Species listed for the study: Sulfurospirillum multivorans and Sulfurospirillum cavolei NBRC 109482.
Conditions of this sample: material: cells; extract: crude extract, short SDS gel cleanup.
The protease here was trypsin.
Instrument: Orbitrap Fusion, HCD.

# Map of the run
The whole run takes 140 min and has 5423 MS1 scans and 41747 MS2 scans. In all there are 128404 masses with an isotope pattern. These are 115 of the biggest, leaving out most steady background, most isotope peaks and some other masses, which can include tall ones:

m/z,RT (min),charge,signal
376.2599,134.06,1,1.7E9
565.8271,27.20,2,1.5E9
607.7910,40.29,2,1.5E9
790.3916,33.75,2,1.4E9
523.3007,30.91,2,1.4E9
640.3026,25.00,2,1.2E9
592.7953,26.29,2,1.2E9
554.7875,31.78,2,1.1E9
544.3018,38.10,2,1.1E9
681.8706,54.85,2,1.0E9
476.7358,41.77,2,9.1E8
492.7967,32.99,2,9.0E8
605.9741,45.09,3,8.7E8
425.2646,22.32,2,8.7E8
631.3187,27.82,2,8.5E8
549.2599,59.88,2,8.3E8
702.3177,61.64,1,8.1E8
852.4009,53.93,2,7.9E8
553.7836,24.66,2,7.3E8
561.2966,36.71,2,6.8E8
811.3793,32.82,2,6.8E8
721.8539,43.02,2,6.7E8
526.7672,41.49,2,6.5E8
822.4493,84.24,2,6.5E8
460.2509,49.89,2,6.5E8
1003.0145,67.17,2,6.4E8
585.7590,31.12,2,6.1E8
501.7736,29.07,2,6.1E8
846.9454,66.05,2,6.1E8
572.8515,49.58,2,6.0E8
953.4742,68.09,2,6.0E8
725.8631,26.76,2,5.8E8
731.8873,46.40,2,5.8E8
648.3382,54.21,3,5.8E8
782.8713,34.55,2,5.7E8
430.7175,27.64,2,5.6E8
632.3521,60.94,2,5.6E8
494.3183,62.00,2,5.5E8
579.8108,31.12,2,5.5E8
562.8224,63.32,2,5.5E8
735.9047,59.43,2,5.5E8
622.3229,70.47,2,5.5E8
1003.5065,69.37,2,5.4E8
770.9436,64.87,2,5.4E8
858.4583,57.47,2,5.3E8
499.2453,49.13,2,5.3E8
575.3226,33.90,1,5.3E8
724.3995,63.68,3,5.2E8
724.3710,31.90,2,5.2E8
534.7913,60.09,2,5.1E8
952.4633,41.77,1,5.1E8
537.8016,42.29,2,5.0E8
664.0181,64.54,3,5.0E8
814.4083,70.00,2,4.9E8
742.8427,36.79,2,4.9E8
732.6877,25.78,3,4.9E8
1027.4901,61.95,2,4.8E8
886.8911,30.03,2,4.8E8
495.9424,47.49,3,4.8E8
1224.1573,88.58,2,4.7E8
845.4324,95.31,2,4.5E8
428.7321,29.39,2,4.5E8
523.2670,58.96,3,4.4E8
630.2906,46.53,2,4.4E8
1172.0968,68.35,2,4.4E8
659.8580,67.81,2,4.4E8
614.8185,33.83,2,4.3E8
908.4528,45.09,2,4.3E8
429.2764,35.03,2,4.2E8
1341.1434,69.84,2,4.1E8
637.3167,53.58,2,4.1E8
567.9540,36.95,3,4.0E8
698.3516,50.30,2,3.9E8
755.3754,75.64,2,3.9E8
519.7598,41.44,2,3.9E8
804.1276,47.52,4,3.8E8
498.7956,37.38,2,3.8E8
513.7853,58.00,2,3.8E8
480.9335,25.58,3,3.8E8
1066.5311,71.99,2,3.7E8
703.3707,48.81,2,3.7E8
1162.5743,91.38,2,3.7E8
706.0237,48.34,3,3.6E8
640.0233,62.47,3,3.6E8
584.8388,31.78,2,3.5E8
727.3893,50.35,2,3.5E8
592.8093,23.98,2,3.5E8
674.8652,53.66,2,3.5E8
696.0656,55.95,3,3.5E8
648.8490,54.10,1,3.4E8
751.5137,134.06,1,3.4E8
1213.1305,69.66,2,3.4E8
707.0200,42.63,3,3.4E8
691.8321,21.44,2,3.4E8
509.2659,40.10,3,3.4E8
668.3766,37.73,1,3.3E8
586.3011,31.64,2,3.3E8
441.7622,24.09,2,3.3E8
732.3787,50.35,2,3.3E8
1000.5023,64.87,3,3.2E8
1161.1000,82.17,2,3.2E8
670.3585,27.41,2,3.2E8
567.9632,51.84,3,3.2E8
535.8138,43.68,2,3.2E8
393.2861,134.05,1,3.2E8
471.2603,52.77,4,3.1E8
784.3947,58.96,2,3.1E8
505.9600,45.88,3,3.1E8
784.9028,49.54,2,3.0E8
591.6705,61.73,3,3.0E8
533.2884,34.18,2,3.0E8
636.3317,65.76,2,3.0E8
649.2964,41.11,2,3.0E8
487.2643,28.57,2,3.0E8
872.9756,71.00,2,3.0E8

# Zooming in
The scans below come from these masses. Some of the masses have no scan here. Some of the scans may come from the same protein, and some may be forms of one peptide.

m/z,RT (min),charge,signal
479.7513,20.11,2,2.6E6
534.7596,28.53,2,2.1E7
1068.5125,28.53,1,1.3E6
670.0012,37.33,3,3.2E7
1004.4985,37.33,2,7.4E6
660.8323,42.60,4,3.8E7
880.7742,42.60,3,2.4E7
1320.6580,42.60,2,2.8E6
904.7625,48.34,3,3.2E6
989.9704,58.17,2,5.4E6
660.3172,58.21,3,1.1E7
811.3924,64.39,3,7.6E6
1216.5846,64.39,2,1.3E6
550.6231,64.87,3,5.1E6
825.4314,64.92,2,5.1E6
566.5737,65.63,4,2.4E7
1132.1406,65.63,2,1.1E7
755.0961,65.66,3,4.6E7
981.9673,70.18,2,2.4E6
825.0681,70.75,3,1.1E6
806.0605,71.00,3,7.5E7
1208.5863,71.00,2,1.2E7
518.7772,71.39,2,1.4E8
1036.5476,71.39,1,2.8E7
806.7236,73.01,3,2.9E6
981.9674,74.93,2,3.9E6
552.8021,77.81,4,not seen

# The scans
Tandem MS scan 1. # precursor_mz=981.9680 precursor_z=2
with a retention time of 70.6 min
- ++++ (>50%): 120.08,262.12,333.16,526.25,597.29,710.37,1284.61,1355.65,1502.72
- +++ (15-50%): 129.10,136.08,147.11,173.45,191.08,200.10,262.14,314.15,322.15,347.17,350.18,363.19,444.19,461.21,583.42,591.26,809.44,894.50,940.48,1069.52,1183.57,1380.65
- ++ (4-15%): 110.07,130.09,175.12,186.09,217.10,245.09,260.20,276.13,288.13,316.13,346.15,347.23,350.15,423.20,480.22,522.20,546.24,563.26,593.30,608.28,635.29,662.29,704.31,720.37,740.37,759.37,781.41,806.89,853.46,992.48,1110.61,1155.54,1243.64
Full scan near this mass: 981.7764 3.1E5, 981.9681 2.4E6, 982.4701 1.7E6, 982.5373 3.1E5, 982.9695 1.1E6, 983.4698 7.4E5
Annotation: 147.11 y1 +K | 262.14 y2 +D | 363.19 y3 +T | 526.25 y4 +Y | 597.29 y5 +A | 710.37 y6 +L | 809.44 y7 +V | 940.48 y8 +M | 1069.52 y9 +E | 1183.57 y10 +N | 1284.61 y11 +T | 1355.65 y12 +A | 1502.72 y13 +F | 262.12 b2 +FN | 333.16 b3 +A | 461.21 b4 +Q | 608.28 b5 +F | 129.10 y1-H2O | 130.09 y1-NH3 | 806.89 y14-H2O²⁺ | 245.09 b2-NH3 | 316.13 b3-NH3 | 444.19 b4-NH3 | 591.26 b5-NH3 | 662.29 b6-NH3 | 186.09 int NA | 200.10 int AQ | 276.13 int QF | 314.15 int NAQ | 347.17 int AQF | 120.08 Imm-F | 136.08 Imm-Y
Sequence: FNAQFATNEMVLAYTDK
Conf.: 99%
Probably co-isolated: GDIHGLFLSNGPGDPLILK, charge 2, m/z 982.04; its peaks: 260.20 y2 | 423.20 b4 | 480.22 b5 | 583.42 y5 | 593.30 b6 | 740.37 b7 | 853.46 b8 | 1110.61 y11 | 1380.65 b14

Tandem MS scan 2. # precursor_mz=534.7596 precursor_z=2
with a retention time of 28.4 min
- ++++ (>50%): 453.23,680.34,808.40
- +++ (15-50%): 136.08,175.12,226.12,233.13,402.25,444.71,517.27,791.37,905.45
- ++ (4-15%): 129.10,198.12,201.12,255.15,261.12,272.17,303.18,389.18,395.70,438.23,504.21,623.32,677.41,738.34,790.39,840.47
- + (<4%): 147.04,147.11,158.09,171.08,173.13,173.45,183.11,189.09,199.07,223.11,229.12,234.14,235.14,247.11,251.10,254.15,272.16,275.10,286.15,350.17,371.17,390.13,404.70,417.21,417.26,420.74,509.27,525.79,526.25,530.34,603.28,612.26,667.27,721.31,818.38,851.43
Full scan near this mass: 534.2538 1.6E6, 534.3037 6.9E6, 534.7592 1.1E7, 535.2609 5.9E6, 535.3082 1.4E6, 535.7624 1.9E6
Annotation: 175.12 y1 +R | 303.18 y2 +Q | 402.25 y3 +V | 517.27 y4 +D | 680.34 y5 +Y | 808.40 y6 +Q | 404.70 y6²⁺ | 905.45 y7 +P | 453.23 y7²⁺ | 261.12 b2 +YP | 389.18 b3 +Q | 667.27 b5 +YD | 158.09 y1-NH3 | 286.15 y2-NH3 | 790.39 y6-H2O | 791.37 y6-NH3 | 395.70 y6-H2O²⁺ | 444.71 y7-NH3²⁺ | 371.17 b3-H2O | 233.13 a2 | 526.25 parent-NH3²⁺ | 198.12 int PQ-CO | 226.12 int PQ | 504.21 int PQYD | 603.28 int PQYDV | 136.08 Imm-Y
Sequence: YPQYDVQR
Conf.: 99%

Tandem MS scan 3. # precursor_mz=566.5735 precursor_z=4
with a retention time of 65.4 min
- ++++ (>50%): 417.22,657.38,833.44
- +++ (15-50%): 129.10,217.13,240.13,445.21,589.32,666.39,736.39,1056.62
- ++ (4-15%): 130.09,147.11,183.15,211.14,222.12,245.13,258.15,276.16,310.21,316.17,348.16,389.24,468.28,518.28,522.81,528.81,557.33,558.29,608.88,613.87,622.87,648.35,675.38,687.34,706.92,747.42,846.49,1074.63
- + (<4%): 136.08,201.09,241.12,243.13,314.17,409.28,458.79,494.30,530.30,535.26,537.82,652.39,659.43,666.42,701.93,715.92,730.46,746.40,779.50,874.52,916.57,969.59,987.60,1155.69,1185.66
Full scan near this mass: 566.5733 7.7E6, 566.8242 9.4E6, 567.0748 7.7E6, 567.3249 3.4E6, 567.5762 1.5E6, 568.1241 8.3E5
Annotation: 147.11 y1 +K | 276.16 y2 +E | 389.24 y3 +I | 518.28 y4 +E | 589.32 y5 +A | 736.39 y6 +F | 833.44 y7 +P | 417.22 y7²⁺ | 258.15 b2 +KE | 468.28 b4 +PI | 666.42 b6 +VV | 779.50 b7 +L | 916.57 b8 +H | 458.79 b8²⁺ | 987.60 b9 +A | 494.30 b9²⁺ | 522.81 b10²⁺ +G | 622.87 b12²⁺ +SL | 666.39 b13²⁺ +S | 715.92 b14²⁺ +V | 129.10 y1-H2O | 130.09 y1-NH3 | 240.13 b2-H2O | 241.12 b2-NH3 | 969.59 b9-H2O | 557.33 b11-H2O²⁺ | 613.87 b12-H2O²⁺ | 657.38 b13-H2O²⁺ | 706.92 b14-H2O²⁺ | 183.15 int PI-CO | 201.09 int AE | 211.14 int PI | 217.13 int PF-CO | 243.13 int EI | 245.13 int PF | 310.21 int PIV | 314.17 int AEI | 316.17 int PFA | 348.16 int FAE | 409.28 int PIVV | 445.21 int PFAE | 558.29 int PFAEI | 659.43 int PIVVLH | 687.34 int PFAEIE
Sequence: KEPIVVLHAGSLSVPFAEIEK
Conf.: 99%

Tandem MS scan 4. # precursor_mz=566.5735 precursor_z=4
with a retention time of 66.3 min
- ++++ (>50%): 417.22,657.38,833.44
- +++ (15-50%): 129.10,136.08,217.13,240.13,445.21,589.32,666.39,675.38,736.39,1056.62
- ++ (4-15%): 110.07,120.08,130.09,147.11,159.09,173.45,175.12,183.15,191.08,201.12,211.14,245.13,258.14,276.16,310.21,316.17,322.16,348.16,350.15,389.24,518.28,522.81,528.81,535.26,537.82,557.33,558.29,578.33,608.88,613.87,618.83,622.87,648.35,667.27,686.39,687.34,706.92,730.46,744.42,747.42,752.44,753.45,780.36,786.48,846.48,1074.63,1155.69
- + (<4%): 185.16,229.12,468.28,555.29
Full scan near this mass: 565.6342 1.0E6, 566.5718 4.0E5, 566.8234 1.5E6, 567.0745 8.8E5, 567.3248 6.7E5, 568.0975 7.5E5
The same precursor as scan 3. Shared peaks include scan 3's y1, y2, y3, y4, y5, y6, y7 and y7²⁺.
Annotation: 147.11 y1 +K | 276.16 y2 +E | 389.24 y3 +I | 518.28 y4 +E | 589.32 y5 +A | 736.39 y6 +F | 833.44 y7 +P | 417.22 y7²⁺ | 258.14 b2 +KE | 468.28 b4 +PI | 522.81 b10²⁺ | 622.87 b12²⁺ +SL | 666.39 b13²⁺ +S | 129.10 y1-H2O | 130.09 y1-NH3 | 240.13 b2-H2O | 557.33 b11-H2O²⁺ | 613.87 b12-H2O²⁺ | 657.38 b13-H2O²⁺ | 706.92 b14-H2O²⁺ | 183.15 int PI-CO | 201.12 int SL | 211.14 int PI | 217.13 int PF-CO | 245.13 int PF | 310.21 int PIV | 316.17 int PFA | 348.16 int FAE | 445.21 int PFAE | 558.29 int PFAEI | 687.34 int PFAEIE | 110.07 Imm-H | 120.08 Imm-F
Sequence: KEPIVVLHAGSLSVPFAEIEK
Conf.: 99%

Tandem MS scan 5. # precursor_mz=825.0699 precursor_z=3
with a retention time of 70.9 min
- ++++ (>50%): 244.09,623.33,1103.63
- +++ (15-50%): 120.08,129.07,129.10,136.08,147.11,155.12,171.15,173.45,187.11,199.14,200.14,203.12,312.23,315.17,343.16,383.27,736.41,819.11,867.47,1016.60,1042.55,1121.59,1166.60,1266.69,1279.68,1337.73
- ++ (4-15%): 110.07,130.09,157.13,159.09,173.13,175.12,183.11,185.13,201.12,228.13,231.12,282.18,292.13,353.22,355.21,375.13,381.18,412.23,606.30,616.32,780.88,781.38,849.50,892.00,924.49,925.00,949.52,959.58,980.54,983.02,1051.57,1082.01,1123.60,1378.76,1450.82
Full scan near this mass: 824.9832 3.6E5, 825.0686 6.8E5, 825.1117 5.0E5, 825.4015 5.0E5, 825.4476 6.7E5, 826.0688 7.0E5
Annotation: 147.11 y1 +K | 412.23 y3 +H[Carbamidomethyl]A | 623.33 y5 +PN | 736.41 y6 +I | 849.50 y7 +L | 980.54 y8 +M | 1051.57 y9 +A | 1166.60 y10 +D | 1279.68 y11 +I | 1378.76 y12 +V | 129.07 b2 +GA | 244.09 b3 +D | 343.16 b4 +V | 129.10 y1-H2O | 130.09 y1-NH3 | 200.14 y2-H2O | 201.12 y2-NH3 | 606.30 y5-NH3 | 315.17 a4 | 110.07 Imm-H | 136.08 Imm-Y
Sequence: GADVMGSADYQVIDAMLIPNH[Carbamidomethyl]AK
Conf.: 70%

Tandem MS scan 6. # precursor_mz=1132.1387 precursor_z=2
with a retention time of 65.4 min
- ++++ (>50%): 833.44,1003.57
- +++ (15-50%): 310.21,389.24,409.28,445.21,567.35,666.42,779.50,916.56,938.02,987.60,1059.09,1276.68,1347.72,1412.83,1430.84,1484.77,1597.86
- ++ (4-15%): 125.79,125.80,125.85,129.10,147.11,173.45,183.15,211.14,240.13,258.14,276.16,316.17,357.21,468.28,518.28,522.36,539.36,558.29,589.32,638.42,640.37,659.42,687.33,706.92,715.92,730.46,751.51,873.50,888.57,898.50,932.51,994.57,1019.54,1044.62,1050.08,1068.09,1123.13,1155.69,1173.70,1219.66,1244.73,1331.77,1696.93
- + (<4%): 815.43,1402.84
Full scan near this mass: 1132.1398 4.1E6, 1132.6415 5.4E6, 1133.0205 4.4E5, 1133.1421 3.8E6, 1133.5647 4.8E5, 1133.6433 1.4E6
The same neutral mass as scan 3, at another charge and at about the same time. Recurring here: scan 3's b9, b14²⁺, y1, y2, y3, y4, y5 and y7.
Annotation: 147.11 y1 +K | 276.16 y2 +E | 389.24 y3 +I | 518.28 y4 +E | 589.32 y5 +A | 833.44 y7 +PF | 932.51 y8 +V | 1019.54 y9 +S | 1219.66 y11 +SL | 1276.68 y12 +G | 1347.72 y13 +A | 1484.77 y14 +H | 1597.86 y15 +L | 1696.93 y16 +V | 898.50 y17²⁺ +V | 1003.57 y19²⁺ +PI | 1068.09 y20²⁺ +E | 258.14 b2 +KE | 468.28 b4 +PI | 567.35 b5 +V | 666.42 b6 +V | 779.50 b7 +L | 916.56 b8 +H | 987.60 b9 +A | 1044.62 b10 +G | 1244.73 b12 +SL | 1331.77 b13 +S | 1430.84 b14 +V | 715.92 b14²⁺ | 873.50 b17²⁺ +PFA | 938.02 b18²⁺ +E | 994.57 b19²⁺ +I | 1059.09 b20²⁺ +E | 129.10 y1-H2O | 815.43 y7-H2O | 240.13 b2-H2O | 1412.83 b14-H2O | 706.92 b14-H2O²⁺ | 1050.08 b20-H2O²⁺ | 539.36 a5 | 638.42 a6 | 751.51 a7 | 888.57 a8 | 1402.84 a14 | 1123.13 parent-H2O²⁺ | 183.15 int PI-CO | 211.14 int PI | 310.21 int PIV | 316.17 int PFA | 409.28 int PIVV | 445.21 int PFAE | 522.36 int PIVVL | 558.29 int PFAEI | 659.42 int PIVVLH | 687.33 int PFAEIE
Sequence: KEPIVVLHAGSLSVPFAEIEK
Conf.: 99%

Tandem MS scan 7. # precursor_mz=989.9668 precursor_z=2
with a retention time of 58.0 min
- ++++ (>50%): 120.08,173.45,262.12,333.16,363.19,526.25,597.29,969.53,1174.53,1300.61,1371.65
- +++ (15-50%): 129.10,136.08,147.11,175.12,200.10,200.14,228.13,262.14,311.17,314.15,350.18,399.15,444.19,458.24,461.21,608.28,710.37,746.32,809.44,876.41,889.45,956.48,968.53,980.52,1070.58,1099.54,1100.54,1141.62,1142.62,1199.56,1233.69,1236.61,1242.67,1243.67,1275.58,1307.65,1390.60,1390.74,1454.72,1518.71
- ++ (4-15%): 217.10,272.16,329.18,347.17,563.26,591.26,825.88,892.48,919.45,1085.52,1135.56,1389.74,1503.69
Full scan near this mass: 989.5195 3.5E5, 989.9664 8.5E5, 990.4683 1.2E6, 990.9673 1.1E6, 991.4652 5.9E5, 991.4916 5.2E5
Compared with scan 1, this peptide measures about 16.00 Da heavier. The peaks in common include that scan's b5, y1, y2, y3, y4, y5, y6 and y7. Shifted by that mass: scan 1's y8 to 956.48, y9 to 1085.52, y10 to 1199.56, y11 to 1300.61, y12 to 1371.65.
Annotation: 147.11 y1 +K | 262.14 y2 +D | 363.19 y3 +T | 526.25 y4 +Y | 597.29 y5 +A | 710.37 y6 +L | 809.44 y7 +V | 956.48 y8 +M[Oxidation] | 1085.52 y9 +E | 1199.56 y10 +N | 1300.61 y11 +T | 1371.65 y12 +A | 1518.71 y13 +F | 262.12 b2 +FN | 333.16 b3 +A | 461.21 b4 +Q | 608.28 b5 +F | 129.10 y1-H2O | 892.48 y8-CH4SO | 1135.56 y10-CH4SO | 1236.61 y11-CH4SO | 1307.65 y12-CH4SO | 1454.72 y13-CH4SO | 444.19 b4-NH3 | 591.26 b5-NH3 | 876.41 b8-H2O | 200.10 int AQ | 314.15 int NAQ | 347.17 int AQF | 120.08 Imm-F | 136.08 Imm-Y
Sequence: FNAQFATNEM[Oxidation]VLAYTDK
Conf.: 99%

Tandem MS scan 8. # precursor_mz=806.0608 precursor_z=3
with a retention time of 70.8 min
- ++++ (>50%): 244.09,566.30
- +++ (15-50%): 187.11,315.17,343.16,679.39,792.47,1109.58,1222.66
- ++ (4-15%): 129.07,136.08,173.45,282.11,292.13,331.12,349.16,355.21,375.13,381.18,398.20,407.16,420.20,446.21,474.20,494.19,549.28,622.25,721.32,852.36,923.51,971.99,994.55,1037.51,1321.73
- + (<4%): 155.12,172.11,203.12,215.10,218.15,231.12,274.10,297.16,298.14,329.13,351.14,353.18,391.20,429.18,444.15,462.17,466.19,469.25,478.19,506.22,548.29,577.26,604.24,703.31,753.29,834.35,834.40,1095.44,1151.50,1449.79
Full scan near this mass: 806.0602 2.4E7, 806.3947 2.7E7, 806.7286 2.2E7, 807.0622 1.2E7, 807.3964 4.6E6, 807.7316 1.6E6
Annotation: 218.15 y2 +AK | 355.21 y3 +H | 469.25 y4 +N | 566.30 y5 +P | 679.39 y6 +I | 792.47 y7 +L | 923.51 y8 +M | 994.55 y9 +A | 1109.58 y10 +D | 1222.66 y11 +I | 1321.73 y12 +V | 1449.79 y13 +Q | 971.99 y18²⁺ | 1037.51 y19²⁺ +M | 129.07 b2 +GA | 244.09 b3 +D | 343.16 b4 +V | 474.20 b5 +M | 1095.44 b11 | 549.28 y5-NH3 | 315.17 a4 | 446.21 a5 | 187.11 int DV-CO | 203.12 int VM-CO | 215.10 int DV | 231.12 int VM | 274.10 int SAD | 292.13 int YQ | 331.12 int GSAD | 349.16 int PNH | 391.20 int YQV | 407.16 int DYQ | 420.20 int PNHA | 478.19 int ADYQ | 506.22 int DYQV | 136.08 Imm-Y
Sequence: GADVMGSADYQVIDAMLIPNHAK
Conf.: 99%

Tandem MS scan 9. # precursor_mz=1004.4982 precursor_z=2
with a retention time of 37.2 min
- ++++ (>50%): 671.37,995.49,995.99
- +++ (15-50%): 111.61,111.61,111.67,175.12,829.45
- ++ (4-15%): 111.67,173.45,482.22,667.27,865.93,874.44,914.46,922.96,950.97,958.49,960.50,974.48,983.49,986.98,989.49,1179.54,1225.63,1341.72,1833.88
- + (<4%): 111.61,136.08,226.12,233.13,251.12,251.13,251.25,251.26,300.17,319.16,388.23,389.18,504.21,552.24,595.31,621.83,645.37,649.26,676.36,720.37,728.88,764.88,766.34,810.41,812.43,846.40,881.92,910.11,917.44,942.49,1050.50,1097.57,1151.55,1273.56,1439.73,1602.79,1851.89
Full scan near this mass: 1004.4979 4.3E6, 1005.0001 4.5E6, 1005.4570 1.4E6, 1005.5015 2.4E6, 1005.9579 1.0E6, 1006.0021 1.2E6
Relative to scan 2, the neutral mass is about 939.48 Da heavier. Recurring here: that scan's b3, b5 and y1. Shifted by that mass, divided by the ion's charge: that scan's y3 to 1341.72 (y13 here), y6²⁺ to 874.44 (y16²⁺ here), y7²⁺ to 922.96 (y17²⁺ here).
Annotation: 175.12 y1 +R | 388.23 y4 +AAA | 645.37 y7 +GSI | 829.45 y9 +PS | 958.49 y10 +E | 621.83 y12²⁺ +QR | 1341.72 y13 +V | 671.37 y13²⁺ | 728.88 y14²⁺ +D | 810.41 y15²⁺ +Y | 874.44 y16²⁺ +Q | 922.96 y17²⁺ +P | 389.18 b3 +YPQ | 552.24 b4 +Y | 667.27 b5 +D | 766.34 b6 +V | 1050.50 b8 +QR | 1179.54 b9 +E | 846.40 b15²⁺ | 881.92 b16²⁺ +A | 1833.88 b17 +A | 917.44 b17²⁺ | 300.17 y3-NH3 | 812.43 y9-NH3 | 1097.57 y11-NH3 | 1225.63 y12-NH3 | 1439.73 y14-NH3 | 720.37 y14-NH3²⁺ | 865.93 y16-NH3²⁺ | 914.46 y17-NH3²⁺ | 649.26 b5-H2O | 233.13 a2 | 1151.55 a9 | 995.49 parent-H2O²⁺ | 995.99 parent-NH3²⁺ | 226.12 int PQ | 504.21 int PQYD | 136.08 Imm-Y
Sequence: YPQYDVQREPSGSIAAAR
Conf.: 99%

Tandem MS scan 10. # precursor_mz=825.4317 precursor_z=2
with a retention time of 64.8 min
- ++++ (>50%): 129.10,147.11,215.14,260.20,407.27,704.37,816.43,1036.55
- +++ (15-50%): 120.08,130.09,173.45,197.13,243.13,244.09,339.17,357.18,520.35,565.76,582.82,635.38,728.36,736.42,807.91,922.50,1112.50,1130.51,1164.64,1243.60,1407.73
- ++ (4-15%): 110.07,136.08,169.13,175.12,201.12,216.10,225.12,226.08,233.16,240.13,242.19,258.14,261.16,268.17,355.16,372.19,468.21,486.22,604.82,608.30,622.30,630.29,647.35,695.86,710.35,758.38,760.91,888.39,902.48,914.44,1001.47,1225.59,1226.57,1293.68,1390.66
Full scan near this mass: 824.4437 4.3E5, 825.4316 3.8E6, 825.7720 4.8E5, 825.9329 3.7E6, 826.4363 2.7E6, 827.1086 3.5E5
Annotation: 147.11 y1 +K | 260.20 y2 +L | 407.27 y3 +F | 520.35 y4 +I | 635.38 y5 +D | 736.42 y6 +T | 922.50 y7 +W | 1036.55 y8 +N | 1164.64 y9 +K | 582.82 y9²⁺ | 1293.68 y10 +E | 647.35 y10²⁺ | 1407.73 y11 +N | 704.37 y11²⁺ | 760.91 y12²⁺ +I | 243.13 b2 +EI | 357.18 b3 +N | 486.22 b4 +E | 728.36 b6 +KN | 914.44 b7 +W | 1130.51 b9 +TD | 565.76 b9²⁺ | 1243.60 b10 +I | 622.30 b10²⁺ | 1390.66 b11 +F | 129.10 y1-H2O | 130.09 y1-NH3 | 242.19 y2-H2O | 695.86 y11-NH3²⁺ | 225.12 b2-H2O | 339.17 b3-H2O | 468.21 b4-H2O | 710.35 b6-H2O | 1112.50 b9-H2O | 1225.59 b10-H2O | 1226.57 b10-NH3 | 215.14 a2 | 816.43 parent-H2O²⁺ | 216.10 int NE-CO | 226.08 int NE-H2O | 233.16 int IF-CO | 240.13 int EK-H2O | 244.09 int NE | 258.14 int EK | 261.16 int IF | 372.19 int NEK | 120.08 Imm-F
Sequence: EINEKNWTDIFLK
Conf.: 99%

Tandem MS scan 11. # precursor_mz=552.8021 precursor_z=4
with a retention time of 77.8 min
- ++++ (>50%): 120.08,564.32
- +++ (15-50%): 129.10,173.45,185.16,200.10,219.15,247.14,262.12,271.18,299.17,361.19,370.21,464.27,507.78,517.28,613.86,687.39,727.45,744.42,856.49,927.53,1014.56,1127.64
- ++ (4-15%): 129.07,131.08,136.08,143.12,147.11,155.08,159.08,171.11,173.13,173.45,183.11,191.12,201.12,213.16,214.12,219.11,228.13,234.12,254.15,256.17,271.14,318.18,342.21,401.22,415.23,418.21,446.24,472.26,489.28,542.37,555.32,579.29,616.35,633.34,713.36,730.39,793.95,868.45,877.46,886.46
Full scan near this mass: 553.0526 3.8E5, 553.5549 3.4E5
Annotation: 147.11 y1 +K | 129.07 b2 +AG | 200.10 b3 +A | 299.17 b4 +V | 370.21 b5 +A | 517.28 b6 +F | 616.35 b7 +V | 730.39 b8 +N | 877.46 b9 +F | 129.10 y1-H2O | 542.37 y5-CH4SO | 727.45 y7-CH4SO | 856.49 y8-CH4SO | 713.36 b8-NH3 | 271.18 a4 | 342.21 a5 | 489.28 a6 | 228.13 int GAV | 318.18 int VAF | 361.19 int FVN | 120.08 Imm-F
Sequence: AGAVAFVNFILSPEGQAIM[Oxidation]KK via the M+1 peak
Conf.: 80%

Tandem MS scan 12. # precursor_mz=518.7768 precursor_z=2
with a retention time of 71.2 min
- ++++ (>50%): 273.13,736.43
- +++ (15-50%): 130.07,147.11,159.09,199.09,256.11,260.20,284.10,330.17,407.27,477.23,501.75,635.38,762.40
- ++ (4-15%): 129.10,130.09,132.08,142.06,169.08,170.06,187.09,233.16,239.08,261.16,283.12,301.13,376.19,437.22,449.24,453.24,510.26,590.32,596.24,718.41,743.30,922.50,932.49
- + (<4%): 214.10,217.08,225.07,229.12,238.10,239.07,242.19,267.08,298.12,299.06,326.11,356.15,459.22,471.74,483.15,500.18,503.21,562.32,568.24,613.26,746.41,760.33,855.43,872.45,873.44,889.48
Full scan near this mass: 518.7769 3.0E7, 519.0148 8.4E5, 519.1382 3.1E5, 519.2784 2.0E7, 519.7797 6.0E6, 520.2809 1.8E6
Against scan 10, the neutral mass is about 613.31 Da lighter. Shared peaks include that scan's y1, y2, y3, y5, y6 and y7. Moved by the same mass: that scan's b7 to 301.13 (b2 here).
Annotation: 147.11 y1 +K | 260.20 y2 +L | 407.27 y3 +F | 635.38 y5 +DI | 736.43 y6 +T | 922.50 y7 +W | 301.13 b2 +NW | 129.10 y1-H2O | 130.09 y1-NH3 | 242.19 y2-H2O | 718.41 y6-H2O | 453.24 y7-NH3²⁺ | 283.12 b2-H2O | 284.10 b2-NH3 | 500.18 b4-NH3 | 613.26 b5-NH3 | 760.33 b6-NH3 | 273.13 a2 | 510.26 parent-NH3²⁺ | 217.08 int TD | 229.12 int DI | 233.16 int IF-CO | 261.16 int IF | 330.17 int TDI | 376.19 int DIF | 477.23 int TDIF | 159.09 Imm-W
Sequence: NWTDIFLK
Conf.: 99%

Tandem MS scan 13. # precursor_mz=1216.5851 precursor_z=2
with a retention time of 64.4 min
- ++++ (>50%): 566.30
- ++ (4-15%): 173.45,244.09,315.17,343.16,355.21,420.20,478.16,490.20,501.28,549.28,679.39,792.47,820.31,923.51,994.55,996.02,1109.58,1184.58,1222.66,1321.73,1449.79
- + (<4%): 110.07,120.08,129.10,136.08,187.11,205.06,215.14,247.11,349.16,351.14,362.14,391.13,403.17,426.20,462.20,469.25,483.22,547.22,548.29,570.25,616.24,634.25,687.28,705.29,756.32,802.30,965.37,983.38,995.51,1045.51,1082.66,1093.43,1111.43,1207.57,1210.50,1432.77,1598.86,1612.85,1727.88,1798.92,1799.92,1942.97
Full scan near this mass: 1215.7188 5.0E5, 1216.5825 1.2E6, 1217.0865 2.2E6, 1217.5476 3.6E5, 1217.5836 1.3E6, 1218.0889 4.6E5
Against scan 8, the neutral mass is about 16.00 Da heavier. Shared peaks include that scan's y6, y7, y8, y9, y10, y11, y12 and y13. Shifted by that mass, divided by the ion's charge: that scan's b5 to 490.20, b11 to 1111.43, y19²⁺ to 1045.51.
Annotation: 355.21 y3 +HAK | 469.25 y4 +N | 566.30 y5 +P | 679.39 y6 +I | 792.47 y7 +L | 923.51 y8 +M | 994.55 y9 +A | 1109.58 y10 +D | 1222.66 y11 +I | 1321.73 y12 +V | 1449.79 y13 +Q | 1612.85 y14 +Y | 1727.88 y15 +D | 1798.92 y16 +A | 1942.97 y18 +GS | 1045.51 y19²⁺ +M[Oxidation] | 244.09 b3 +GAD | 343.16 b4 +V | 490.20 b5 +M[Oxidation] | 547.22 b6 +G | 634.25 b7 +S | 705.29 b8 +A | 820.31 b9 +D | 983.38 b10 +Y | 1111.43 b11 +Q | 1210.50 b12 +V | 129.10 y1-H2O | 549.28 y5-NH3 | 1432.77 y13-NH3 | 426.20 b5-CH4SO | 483.22 b6-CH4SO | 570.25 b7-CH4SO | 616.24 b7-H2O | 687.28 b8-H2O | 756.32 b9-CH4SO | 802.30 b9-H2O | 965.37 b10-H2O | 1093.43 b11-H2O | 315.17 a4 | 462.20 a5 | 1184.58 parent-CH4SO²⁺ | 1207.57 parent-H2O²⁺ | 205.06 int M[Oxidation]G | 247.11 int VM[Oxidation] | 349.16 int PNH | 362.14 int DVM[Oxidation] | 420.20 int PNHA | 110.07 Imm-H | 136.08 Imm-Y | 1799.92 y16 isotope
Sequence: GADVM[Oxidation]GSADYQVIDAMLIPNHAK
Conf.: 99%

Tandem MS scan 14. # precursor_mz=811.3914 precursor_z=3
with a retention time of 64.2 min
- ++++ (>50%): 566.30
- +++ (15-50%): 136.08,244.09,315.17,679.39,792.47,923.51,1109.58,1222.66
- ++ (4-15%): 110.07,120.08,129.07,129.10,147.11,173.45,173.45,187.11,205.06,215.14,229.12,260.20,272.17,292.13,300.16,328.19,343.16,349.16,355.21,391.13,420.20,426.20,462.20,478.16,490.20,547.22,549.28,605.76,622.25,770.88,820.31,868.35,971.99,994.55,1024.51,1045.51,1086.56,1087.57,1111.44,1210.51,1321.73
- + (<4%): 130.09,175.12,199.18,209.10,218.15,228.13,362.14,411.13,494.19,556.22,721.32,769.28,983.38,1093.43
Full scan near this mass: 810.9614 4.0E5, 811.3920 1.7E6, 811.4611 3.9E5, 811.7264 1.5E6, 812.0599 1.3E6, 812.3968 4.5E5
The same neutral mass as scan 13, in a different charge state and at about the same time. The peaks in common include scan 13's y6, y7, y8, y9, y10, y11, y12 and y19²⁺.
Annotation: 147.11 y1 +K | 218.15 y2 +A | 355.21 y3 +H | 566.30 y5 +PN | 679.39 y6 +I | 792.47 y7 +L | 923.51 y8 +M | 994.55 y9 +A | 1109.58 y10 +D | 1222.66 y11 +I | 1321.73 y12 +V | 971.99 y18²⁺ | 1045.51 y19²⁺ +M[Oxidation] | 129.07 b2 +GA | 244.09 b3 +D | 343.16 b4 +V | 490.20 b5 +M[Oxidation] | 547.22 b6 +G | 820.31 b9 +SAD | 983.38 b10 +Y | 1111.44 b11 +Q | 1210.51 b12 +V | 129.10 y1-H2O | 130.09 y1-NH3 | 549.28 y5-NH3 | 426.20 b5-CH4SO | 1093.43 b11-H2O | 315.17 a4 | 462.20 a5 | 205.06 int M[Oxidation]G | 209.10 int HA | 228.13 int QV | 229.12 int ID | 292.13 int YQ | 300.16 int IDA | 328.19 int VID | 349.16 int PNH | 362.14 int DVM[Oxidation] | 420.20 int PNHA | 110.07 Imm-H | 136.08 Imm-Y
Sequence: GADVM[Oxidation]GSADYQVIDAMLIPNHAK
Conf.: 99%

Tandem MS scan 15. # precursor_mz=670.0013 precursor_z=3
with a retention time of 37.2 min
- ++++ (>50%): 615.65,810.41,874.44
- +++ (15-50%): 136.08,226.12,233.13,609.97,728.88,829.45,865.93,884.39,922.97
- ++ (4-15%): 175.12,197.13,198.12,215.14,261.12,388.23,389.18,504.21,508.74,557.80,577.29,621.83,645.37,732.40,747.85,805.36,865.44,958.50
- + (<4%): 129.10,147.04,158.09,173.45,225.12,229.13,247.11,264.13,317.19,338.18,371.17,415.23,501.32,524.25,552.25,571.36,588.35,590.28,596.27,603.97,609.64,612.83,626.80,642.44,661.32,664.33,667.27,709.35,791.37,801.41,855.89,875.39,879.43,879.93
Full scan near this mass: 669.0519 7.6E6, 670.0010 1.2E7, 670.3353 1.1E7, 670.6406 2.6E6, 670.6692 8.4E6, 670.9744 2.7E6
The same neutral mass as scan 9, at another charge and at about the same time. Shared peaks include that scan's y7, y9, y10, y12²⁺, y14²⁺, y15²⁺, y16²⁺ and y17²⁺.
Annotation: 175.12 y1 +R | 317.19 y3 +AA | 388.23 y4 +A | 501.32 y5 +I | 588.35 y6 +S | 645.37 y7 +G | 732.40 y8 +S | 829.45 y9 +P | 415.23 y9²⁺ | 958.50 y10 +E | 557.80 y11²⁺ +R | 621.83 y12²⁺ +Q | 728.88 y14²⁺ +DV | 810.41 y15²⁺ +Y | 874.44 y16²⁺ +Q | 922.97 y17²⁺ +P | 615.65 y17³⁺ | 261.12 b2 +YP | 389.18 b3 +Q | 552.25 b4 +Y | 667.27 b5 +D | 590.28 b9²⁺ | 158.09 y1-NH3 | 229.13 y2-NH3 | 612.83 y12-H2O²⁺ | 801.41 y15-H2O²⁺ | 865.44 y16-H2O²⁺ | 865.93 y16-NH3²⁺ | 371.17 b3-H2O | 233.13 a2 | 524.25 a4 | 664.33 parent-NH3³⁺ | 198.12 int PQ-CO | 226.12 int PQ | 504.21 int PQYD | 136.08 Imm-Y
Sequence: YPQYDVQREPSGSIAAAR
Conf.: 99%

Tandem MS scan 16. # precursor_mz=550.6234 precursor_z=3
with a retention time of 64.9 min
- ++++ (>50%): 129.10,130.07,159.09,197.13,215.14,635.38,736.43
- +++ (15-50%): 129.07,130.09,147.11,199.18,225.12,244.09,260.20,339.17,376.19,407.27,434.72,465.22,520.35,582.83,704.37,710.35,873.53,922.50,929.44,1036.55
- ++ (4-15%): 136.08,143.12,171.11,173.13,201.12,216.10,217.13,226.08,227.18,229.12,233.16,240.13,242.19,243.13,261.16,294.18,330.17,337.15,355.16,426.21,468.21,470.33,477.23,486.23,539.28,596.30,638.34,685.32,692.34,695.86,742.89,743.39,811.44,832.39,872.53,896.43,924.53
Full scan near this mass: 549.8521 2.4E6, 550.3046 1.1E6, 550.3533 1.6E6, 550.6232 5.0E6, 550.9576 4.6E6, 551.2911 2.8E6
Same neutral mass as scan 10, in a different charge state and at about the same time. Recurring here: scan 10's y3, y4, y5, y6, y7, y8, y9²⁺ and y11²⁺.
Annotation: 147.11 y1 +K | 260.20 y2 +L | 407.27 y3 +F | 520.35 y4 +I | 635.38 y5 +D | 736.43 y6 +T | 922.50 y7 +W | 1036.55 y8 +N | 582.83 y9²⁺ +K | 704.37 y11²⁺ +NE | 243.13 b2 +EI | 129.10 y1-H2O | 130.09 y1-NH3 | 242.19 y2-H2O | 638.34 y10-H2O²⁺ | 695.86 y11-NH3²⁺ | 225.12 b2-H2O | 339.17 b3-H2O | 468.21 b4-H2O | 596.30 b5-H2O | 710.35 b6-H2O | 896.43 b7-H2O | 215.14 a2 | 201.12 int DI-CO | 216.10 int NE-CO | 226.08 int NE-H2O | 229.12 int DI | 233.16 int IF-CO | 244.09 int NE | 261.16 int IF | 330.17 int TDI | 376.19 int DIF | 477.23 int TDIF | 486.23 int NEKN | 159.09 Imm-W
Sequence: EINEKNWTDIFLK
Conf.: 99%

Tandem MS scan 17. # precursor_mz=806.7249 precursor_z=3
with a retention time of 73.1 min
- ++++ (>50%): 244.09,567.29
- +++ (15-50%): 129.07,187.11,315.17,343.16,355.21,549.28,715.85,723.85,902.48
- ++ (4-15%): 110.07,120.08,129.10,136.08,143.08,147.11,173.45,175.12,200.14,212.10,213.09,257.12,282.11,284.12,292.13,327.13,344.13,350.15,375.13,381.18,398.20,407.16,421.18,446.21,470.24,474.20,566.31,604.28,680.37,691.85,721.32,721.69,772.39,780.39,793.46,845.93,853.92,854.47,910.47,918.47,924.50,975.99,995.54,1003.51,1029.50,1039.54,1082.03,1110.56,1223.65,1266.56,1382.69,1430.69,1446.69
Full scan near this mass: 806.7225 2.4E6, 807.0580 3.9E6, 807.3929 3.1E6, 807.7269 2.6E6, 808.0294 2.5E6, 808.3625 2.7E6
Annotation: 147.11 y1 +K | 355.21 y3 +HA | 470.24 y4 +N[Deamidated] | 567.29 y5 +P | 680.37 y6 +I | 793.46 y7 +L | 924.50 y8 +M | 995.54 y9 +A | 1110.56 y10 +D | 1223.65 y11 +I | 129.07 b2 +GA | 244.09 b3 +D | 343.16 b4 +V | 474.20 b5 +M | 129.10 y1-H2O | 200.14 y2-H2O | 315.17 a4 | 446.21 a5 | 213.09 int PN[Deamidated] | 292.13 int YQ | 350.15 int PN[Deamidated]H | 407.16 int DYQ | 421.18 int PN[Deamidated]HA | 110.07 Imm-H | 136.08 Imm-Y
Sequence: GADVMGSADYQVIDAMLIPN[Deamidated]HAK via the M+1 peak
Conf.: 85%

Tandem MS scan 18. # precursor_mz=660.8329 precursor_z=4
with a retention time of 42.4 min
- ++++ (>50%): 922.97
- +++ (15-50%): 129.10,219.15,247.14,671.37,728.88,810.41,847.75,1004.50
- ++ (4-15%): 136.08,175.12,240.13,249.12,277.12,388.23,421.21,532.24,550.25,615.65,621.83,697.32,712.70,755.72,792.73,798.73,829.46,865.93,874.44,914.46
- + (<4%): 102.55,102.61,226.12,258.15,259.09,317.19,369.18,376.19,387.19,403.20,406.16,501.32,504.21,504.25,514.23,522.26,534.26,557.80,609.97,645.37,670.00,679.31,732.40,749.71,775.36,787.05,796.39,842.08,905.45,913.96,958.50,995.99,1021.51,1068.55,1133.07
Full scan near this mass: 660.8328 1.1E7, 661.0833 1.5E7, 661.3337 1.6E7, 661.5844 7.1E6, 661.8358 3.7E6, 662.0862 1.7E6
Against scan 15, the neutral mass is about 632.32 Da heavier. Shared peaks include that scan's y10, y11²⁺, y12²⁺, y14²⁺, y15²⁺, y16²⁺, y17²⁺ and y17³⁺. Shifted by that mass: that scan's b3 to 1021.51 (b8 here).
Annotation: 175.12 y1 +R | 317.19 y3 +AA | 388.23 y4 +A | 501.32 y5 +I | 645.37 y7 +GS | 732.40 y8 +S | 829.46 y9 +P | 958.50 y10 +E | 557.80 y11²⁺ +R | 621.83 y12²⁺ +Q | 671.37 y13²⁺ +V | 728.88 y14²⁺ +D | 810.41 y15²⁺ +Y | 874.44 y16²⁺ +Q | 922.97 y17²⁺ +P | 615.65 y17³⁺ | 1004.50 y18²⁺ +Y | 670.00 y18³⁺ | 1068.55 y19²⁺ +K | 712.70 y19³⁺ | 1133.07 y20²⁺ +E | 755.72 y20³⁺ | 798.73 y21³⁺ +E | 847.75 y22³⁺ +F | 247.14 b2 +VF | 376.19 b3 +E | 796.39 b6 +EKY | 1021.51 b8 +PQ | 865.93 y16-NH3²⁺ | 913.96 y17-H2O²⁺ | 914.46 y17-NH3²⁺ | 995.99 y18-NH3²⁺ | 219.15 a2 | 226.12 int PQ | 240.13 int EK-H2O | 249.12 int FE-CO | 258.15 int EK | 259.09 int EE | 277.12 int FE | 369.18 int EEK-H2O | 387.19 int EEK | 403.20 int EKY-H2O | 406.16 int FEE | 421.21 int EKY | 504.21 int PQYD | 534.26 int FEEK | 550.25 int EEKY | 136.08 Imm-Y
Sequence: VFEEKYPQYDVQREPSGSIAAAR
Conf.: 99%

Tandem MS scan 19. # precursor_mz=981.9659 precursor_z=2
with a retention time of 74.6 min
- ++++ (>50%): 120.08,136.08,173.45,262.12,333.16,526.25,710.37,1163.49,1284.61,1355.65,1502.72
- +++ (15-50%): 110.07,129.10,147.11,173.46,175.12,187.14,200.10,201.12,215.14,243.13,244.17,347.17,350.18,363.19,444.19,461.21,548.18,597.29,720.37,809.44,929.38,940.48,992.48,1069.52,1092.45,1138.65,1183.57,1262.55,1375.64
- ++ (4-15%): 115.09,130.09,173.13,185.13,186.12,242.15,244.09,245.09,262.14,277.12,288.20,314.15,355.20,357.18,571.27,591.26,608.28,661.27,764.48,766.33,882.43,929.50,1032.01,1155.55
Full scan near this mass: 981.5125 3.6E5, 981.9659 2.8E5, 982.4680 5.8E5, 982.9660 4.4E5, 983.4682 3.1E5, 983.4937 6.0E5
Same precursor as scan 1, but 4 min later. Recurring here: scan 1's y6, y7, y8, y9, y10, y11, y12 and y13.
Annotation: 147.11 y1 +K | 262.14 y2 +D | 363.19 y3 +T | 526.25 y4 +Y | 597.29 y5 +A | 710.37 y6 +L | 809.44 y7 +V | 940.48 y8 +M | 1069.52 y9 +E | 1183.57 y10 +N | 1284.61 y11 +T | 1355.65 y12 +A | 1502.72 y13 +F | 262.12 b2 +FN | 333.16 b3 +A | 461.21 b4 +Q | 608.28 b5 +F | 129.10 y1-H2O | 130.09 y1-NH3 | 245.09 b2-NH3 | 444.19 b4-NH3 | 591.26 b5-NH3 | 185.13 int LA | 200.10 int AQ | 244.09 int NE | 314.15 int NAQ | 347.17 int AQF | 120.08 Imm-F | 136.08 Imm-Y
Sequence: FNAQFATNEMVLAYTDK
Conf.: 99%

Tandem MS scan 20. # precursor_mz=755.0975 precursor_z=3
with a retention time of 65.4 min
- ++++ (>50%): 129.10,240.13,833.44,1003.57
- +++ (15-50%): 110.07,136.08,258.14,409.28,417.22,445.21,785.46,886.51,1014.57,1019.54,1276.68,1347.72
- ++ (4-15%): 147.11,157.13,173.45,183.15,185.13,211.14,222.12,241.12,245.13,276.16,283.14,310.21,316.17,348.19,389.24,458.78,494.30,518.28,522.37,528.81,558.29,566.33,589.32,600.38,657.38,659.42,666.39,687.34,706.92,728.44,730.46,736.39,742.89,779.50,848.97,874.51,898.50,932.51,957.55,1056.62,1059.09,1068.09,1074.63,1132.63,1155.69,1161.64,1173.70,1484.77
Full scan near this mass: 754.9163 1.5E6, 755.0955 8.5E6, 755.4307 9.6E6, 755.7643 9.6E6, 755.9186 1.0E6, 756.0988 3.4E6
The same neutral mass as scan 3, in a different charge state and at about the same time. Recurring here: that scan's y1, y2, y3, y4, y5, y6, y7 and y7²⁺.
Annotation: 147.11 y1 +K | 276.16 y2 +E | 389.24 y3 +I | 518.28 y4 +E | 589.32 y5 +A | 736.39 y6 +F | 833.44 y7 +P | 417.22 y7²⁺ | 932.51 y8 +V | 1019.54 y9 +S | 1132.63 y10 +L | 1276.68 y12 +GS | 1347.72 y13 +A | 1484.77 y14 +H | 742.89 y14²⁺ | 848.97 y16²⁺ +VL | 898.50 y17²⁺ +V | 1003.57 y19²⁺ +PI | 1068.09 y20²⁺ +E | 258.14 b2 +KE | 779.50 b7 | 458.78 b8²⁺ +H | 494.30 b9²⁺ +A | 566.33 b11²⁺ +GS | 666.39 b13²⁺ +LS | 1059.09 b20²⁺ | 129.10 y1-H2O | 240.13 b2-H2O | 241.12 b2-NH3 | 657.38 b13-H2O²⁺ | 706.92 b14-H2O²⁺ | 183.15 int PI-CO | 211.14 int PI | 245.13 int PF | 310.21 int PIV | 316.17 int PFA | 409.28 int PIVV | 445.21 int PFAE | 522.37 int PIVVL | 558.29 int PFAEI | 659.42 int PIVVLH | 687.34 int PFAEIE | 110.07 Imm-H
Sequence: KEPIVVLHAGSLSVPFAEIEK
Conf.: 99%

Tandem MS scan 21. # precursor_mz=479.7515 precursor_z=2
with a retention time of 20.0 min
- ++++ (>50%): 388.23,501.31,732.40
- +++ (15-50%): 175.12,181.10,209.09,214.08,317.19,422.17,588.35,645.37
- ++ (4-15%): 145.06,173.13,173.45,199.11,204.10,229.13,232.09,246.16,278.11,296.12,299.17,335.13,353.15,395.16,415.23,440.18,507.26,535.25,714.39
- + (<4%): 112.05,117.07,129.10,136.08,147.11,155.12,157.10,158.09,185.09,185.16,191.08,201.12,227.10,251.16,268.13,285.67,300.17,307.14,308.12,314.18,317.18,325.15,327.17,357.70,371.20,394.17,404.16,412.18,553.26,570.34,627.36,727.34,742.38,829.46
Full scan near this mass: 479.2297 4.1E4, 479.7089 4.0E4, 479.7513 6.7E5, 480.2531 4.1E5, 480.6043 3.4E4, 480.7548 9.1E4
Compared with scan 9, the neutral mass is about 1049.49 Da lighter. The peaks in common include scan 9's y1, y4, y7 and y9.
Annotation: 175.12 y1 +R | 246.16 y2 +A | 317.19 y3 +A | 388.23 y4 +A | 501.31 y5 +I | 251.16 y5²⁺ | 588.35 y6 +S | 645.37 y7 +G | 732.40 y8 +S | 829.46 y9 +P | 415.23 y9²⁺ | 227.10 b2 +EP | 158.09 y1-NH3 | 229.13 y2-NH3 | 300.17 y3-NH3 | 371.20 y4-NH3 | 570.34 y6-H2O | 285.67 y6-H2O²⁺ | 627.36 y7-H2O | 314.18 y7-H2O²⁺ | 714.39 y8-H2O | 357.70 y8-H2O²⁺ | 209.09 b2-H2O | 296.12 b3-H2O | 353.15 b4-H2O | 440.18 b5-H2O | 553.26 b6-H2O | 199.11 a2 | 117.07 int SG-CO | 145.06 int SG | 157.10 int PS-CO | 173.13 int SI-CO | 185.09 int PS | 201.12 int SI | 214.08 int SGS-H2O | 232.09 int SGS
Sequence: EPSGSIAAAR
Conf.: 99%

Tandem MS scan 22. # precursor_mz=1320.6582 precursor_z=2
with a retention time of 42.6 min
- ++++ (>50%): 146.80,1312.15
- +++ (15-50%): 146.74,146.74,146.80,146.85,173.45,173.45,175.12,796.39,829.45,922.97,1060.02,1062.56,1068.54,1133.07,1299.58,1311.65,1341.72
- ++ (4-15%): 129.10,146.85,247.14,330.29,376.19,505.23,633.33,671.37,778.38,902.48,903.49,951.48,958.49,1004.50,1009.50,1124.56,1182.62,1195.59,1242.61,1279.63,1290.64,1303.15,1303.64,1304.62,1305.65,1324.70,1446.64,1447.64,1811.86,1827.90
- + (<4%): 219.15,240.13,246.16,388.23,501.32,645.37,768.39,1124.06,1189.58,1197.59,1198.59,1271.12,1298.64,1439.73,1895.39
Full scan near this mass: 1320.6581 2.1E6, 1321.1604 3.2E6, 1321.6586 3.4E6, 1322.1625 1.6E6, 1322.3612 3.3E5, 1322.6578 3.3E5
The same neutral mass as scan 18, in a different charge state and at about the same time. Shared peaks include that scan's y7, y9, y10, y13²⁺, y17²⁺, y18²⁺, y19²⁺ and y20²⁺.
Annotation: 175.12 y1 +R | 246.16 y2 +A | 388.23 y4 +AA | 501.32 y5 +I | 645.37 y7 +GS | 829.45 y9 +PS | 958.49 y10 +E | 1341.72 y13 +VQR | 671.37 y13²⁺ | 922.97 y17²⁺ | 1004.50 y18²⁺ +Y | 1068.54 y19²⁺ +K | 1133.07 y20²⁺ +E | 1197.59 y21²⁺ +E | 1271.12 y22²⁺ +F | 247.14 b2 +VF | 376.19 b3 +E | 505.23 b4 +E | 633.33 b5 +K | 796.39 b6 +Y | 1299.58 b10 | 1811.86 b14 | 1324.70 y13-NH3 | 1439.73 y14-NH3 | 1827.90 y17-NH3 | 1060.02 y19-NH3²⁺ | 1124.06 y20-H2O²⁺ | 1124.56 y20-NH3²⁺ | 778.38 b6-H2O | 1189.58 b21-NH3²⁺ | 219.15 a2 | 768.39 a6 | 1311.65 parent-H2O²⁺ | 1312.15 parent-NH3²⁺
Sequence: VFEEKYPQYDVQREPSGSIAAAR
Conf.: 99%

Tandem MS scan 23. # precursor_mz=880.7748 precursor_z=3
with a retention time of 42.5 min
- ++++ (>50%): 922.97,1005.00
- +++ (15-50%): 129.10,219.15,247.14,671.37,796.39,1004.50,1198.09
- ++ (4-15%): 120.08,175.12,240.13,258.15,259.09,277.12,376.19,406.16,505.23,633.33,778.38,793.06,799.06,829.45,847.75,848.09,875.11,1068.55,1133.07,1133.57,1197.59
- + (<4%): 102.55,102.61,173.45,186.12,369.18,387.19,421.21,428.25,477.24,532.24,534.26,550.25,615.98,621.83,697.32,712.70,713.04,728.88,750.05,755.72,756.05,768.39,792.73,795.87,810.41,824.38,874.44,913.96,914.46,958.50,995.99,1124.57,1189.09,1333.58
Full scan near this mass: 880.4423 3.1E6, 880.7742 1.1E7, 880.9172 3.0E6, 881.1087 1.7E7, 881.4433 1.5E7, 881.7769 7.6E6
The same neutral mass as scan 18, at another charge and at about the same time. The peaks in common include scan 18's y15²⁺, y16²⁺, y17²⁺, y18²⁺, y19²⁺, y20²⁺, y20³⁺ and y22³⁺.
Annotation: 175.12 y1 +R | 829.45 y9 | 958.50 y10 +E | 621.83 y12²⁺ +QR | 671.37 y13²⁺ +V | 728.88 y14²⁺ +D | 810.41 y15²⁺ +Y | 874.44 y16²⁺ +Q | 922.97 y17²⁺ +P | 1004.50 y18²⁺ +Y | 1068.55 y19²⁺ +K | 1133.07 y20²⁺ +E | 755.72 y20³⁺ | 1197.59 y21²⁺ +E | 847.75 y22³⁺ +F | 247.14 b2 +VF | 376.19 b3 +E | 505.23 b4 +E | 633.33 b5 +K | 796.39 b6 +Y | 1198.09 b21²⁺ | 913.96 y17-H2O²⁺ | 914.46 y17-NH3²⁺ | 995.99 y18-NH3²⁺ | 1124.57 y20-NH3²⁺ | 778.38 b6-H2O | 1189.09 b21-H2O²⁺ | 219.15 a2 | 477.24 a4 | 768.39 a6 | 875.11 parent-NH3³⁺ | 240.13 int EK-H2O | 258.15 int EK | 259.09 int EE | 277.12 int FE | 369.18 int EEK-H2O | 387.19 int EEK | 406.16 int FEE | 421.21 int EKY | 534.26 int FEEK | 550.25 int EEKY | 120.08 Imm-F | 756.05 y20³⁺ isotope | 848.09 y22³⁺ isotope | 1005.00 y18²⁺ isotope | 1133.57 y20²⁺ isotope
Sequence: VFEEKYPQYDVQREPSGSIAAAR
Conf.: 99%

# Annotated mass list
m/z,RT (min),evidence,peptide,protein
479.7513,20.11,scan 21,EPSGSIAAAR,"Extracellular solute-binding protein, family 1 (A0AA86ANI4)"
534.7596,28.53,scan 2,YPQYDVQR,"Extracellular solute-binding protein, family 1 (A0AA86ANI4)"
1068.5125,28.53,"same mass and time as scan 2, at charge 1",YPQYDVQR,"Extracellular solute-binding protein, family 1 (A0AA86ANI4)"
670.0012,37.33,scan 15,YPQYDVQREPSGSIAAAR,"Extracellular solute-binding protein, family 1 (A0AA86ANI4)"
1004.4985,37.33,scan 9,YPQYDVQREPSGSIAAAR,"Extracellular solute-binding protein, family 1 (A0AA86ANI4)"
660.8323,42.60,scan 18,VFEEKYPQYDVQREPSGSIAAAR,"Extracellular solute-binding protein, family 1 (A0AA86ANI4)"
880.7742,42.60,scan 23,VFEEKYPQYDVQREPSGSIAAAR,"Extracellular solute-binding protein, family 1 (A0AA86ANI4)"
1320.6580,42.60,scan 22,VFEEKYPQYDVQREPSGSIAAAR,"Extracellular solute-binding protein, family 1 (A0AA86ANI4)"
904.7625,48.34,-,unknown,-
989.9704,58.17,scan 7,FNAQFATNEM[Oxidation]VLAYTDK,"Extracellular solute-binding protein, family 1 (A0AA86ANI4)"
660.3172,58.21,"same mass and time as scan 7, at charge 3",FNAQFATNEM[Oxidation]VLAYTDK,"Extracellular solute-binding protein, family 1 (A0AA86ANI4)"
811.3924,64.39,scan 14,GADVM[Oxidation]GSADYQVIDAMLIPNHAK,"Extracellular solute-binding protein, family 1 (A0AA86ANI4)"
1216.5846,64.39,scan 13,GADVM[Oxidation]GSADYQVIDAMLIPNHAK,"Extracellular solute-binding protein, family 1 (A0AA86ANI4)"
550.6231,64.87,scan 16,EINEKNWTDIFLK,"Extracellular solute-binding protein, family 1 (A0AA86ANI4)"
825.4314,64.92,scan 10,EINEKNWTDIFLK,"Extracellular solute-binding protein, family 1 (A0AA86ANI4)"
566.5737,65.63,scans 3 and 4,KEPIVVLHAGSLSVPFAEIEK,"Extracellular solute-binding protein, family 1 (A0AA86ANI4)"
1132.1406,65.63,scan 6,KEPIVVLHAGSLSVPFAEIEK,"Extracellular solute-binding protein, family 1 (A0AA86ANI4)"
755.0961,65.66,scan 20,KEPIVVLHAGSLSVPFAEIEK,"Extracellular solute-binding protein, family 1 (A0AA86ANI4)"
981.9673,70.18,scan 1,FNAQFATNEMVLAYTDK,"Extracellular solute-binding protein, family 1 (A0AA86ANI4)"
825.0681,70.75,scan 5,GADVMGSADYQVIDAMLIPNH[Carbamidomethyl]AK (uncertain),"Extracellular solute-binding protein, family 1 (A0AA86ANI4), if the peptide is right"
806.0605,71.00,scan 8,GADVMGSADYQVIDAMLIPNHAK,"Extracellular solute-binding protein, family 1 (A0AA86ANI4)"
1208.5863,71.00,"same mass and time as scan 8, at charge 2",GADVMGSADYQVIDAMLIPNHAK,"Extracellular solute-binding protein, family 1 (A0AA86ANI4)"
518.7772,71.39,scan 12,NWTDIFLK,"Extracellular solute-binding protein, family 1 (A0AA86ANI4)"
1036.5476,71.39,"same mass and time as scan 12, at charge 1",NWTDIFLK,"Extracellular solute-binding protein, family 1 (A0AA86ANI4)"
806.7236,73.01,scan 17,GADVMGSADYQVIDAMLIPN[Deamidated]HAK via the M+1 peak,"Extracellular solute-binding protein, family 1 (A0AA86ANI4)"
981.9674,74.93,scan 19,FNAQFATNEMVLAYTDK,"Extracellular solute-binding protein, family 1 (A0AA86ANI4)"
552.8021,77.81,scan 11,AGAVAFVNFILSPEGQAIM[Oxidation]KK via the M+1 peak (uncertain),"a variant or close relative of Extracellular solute-binding protein, family 1 (A0AA86ANI4), if the peptide is right"

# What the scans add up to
- Scans 1, 2, 3, 4, 6, 7, 8, 9, 10, 12, 13, 14, 15, 16, 17, 18, 19, 20, 21, 22 and 23: 9 peptides of Extracellular solute-binding protein, family 1 (SMUL_2868, A0AA86ANI4). These scans cover residues 18-61, 69-108 and 114-126 of its 316 residues. Scans 5 and 11 may belong here too.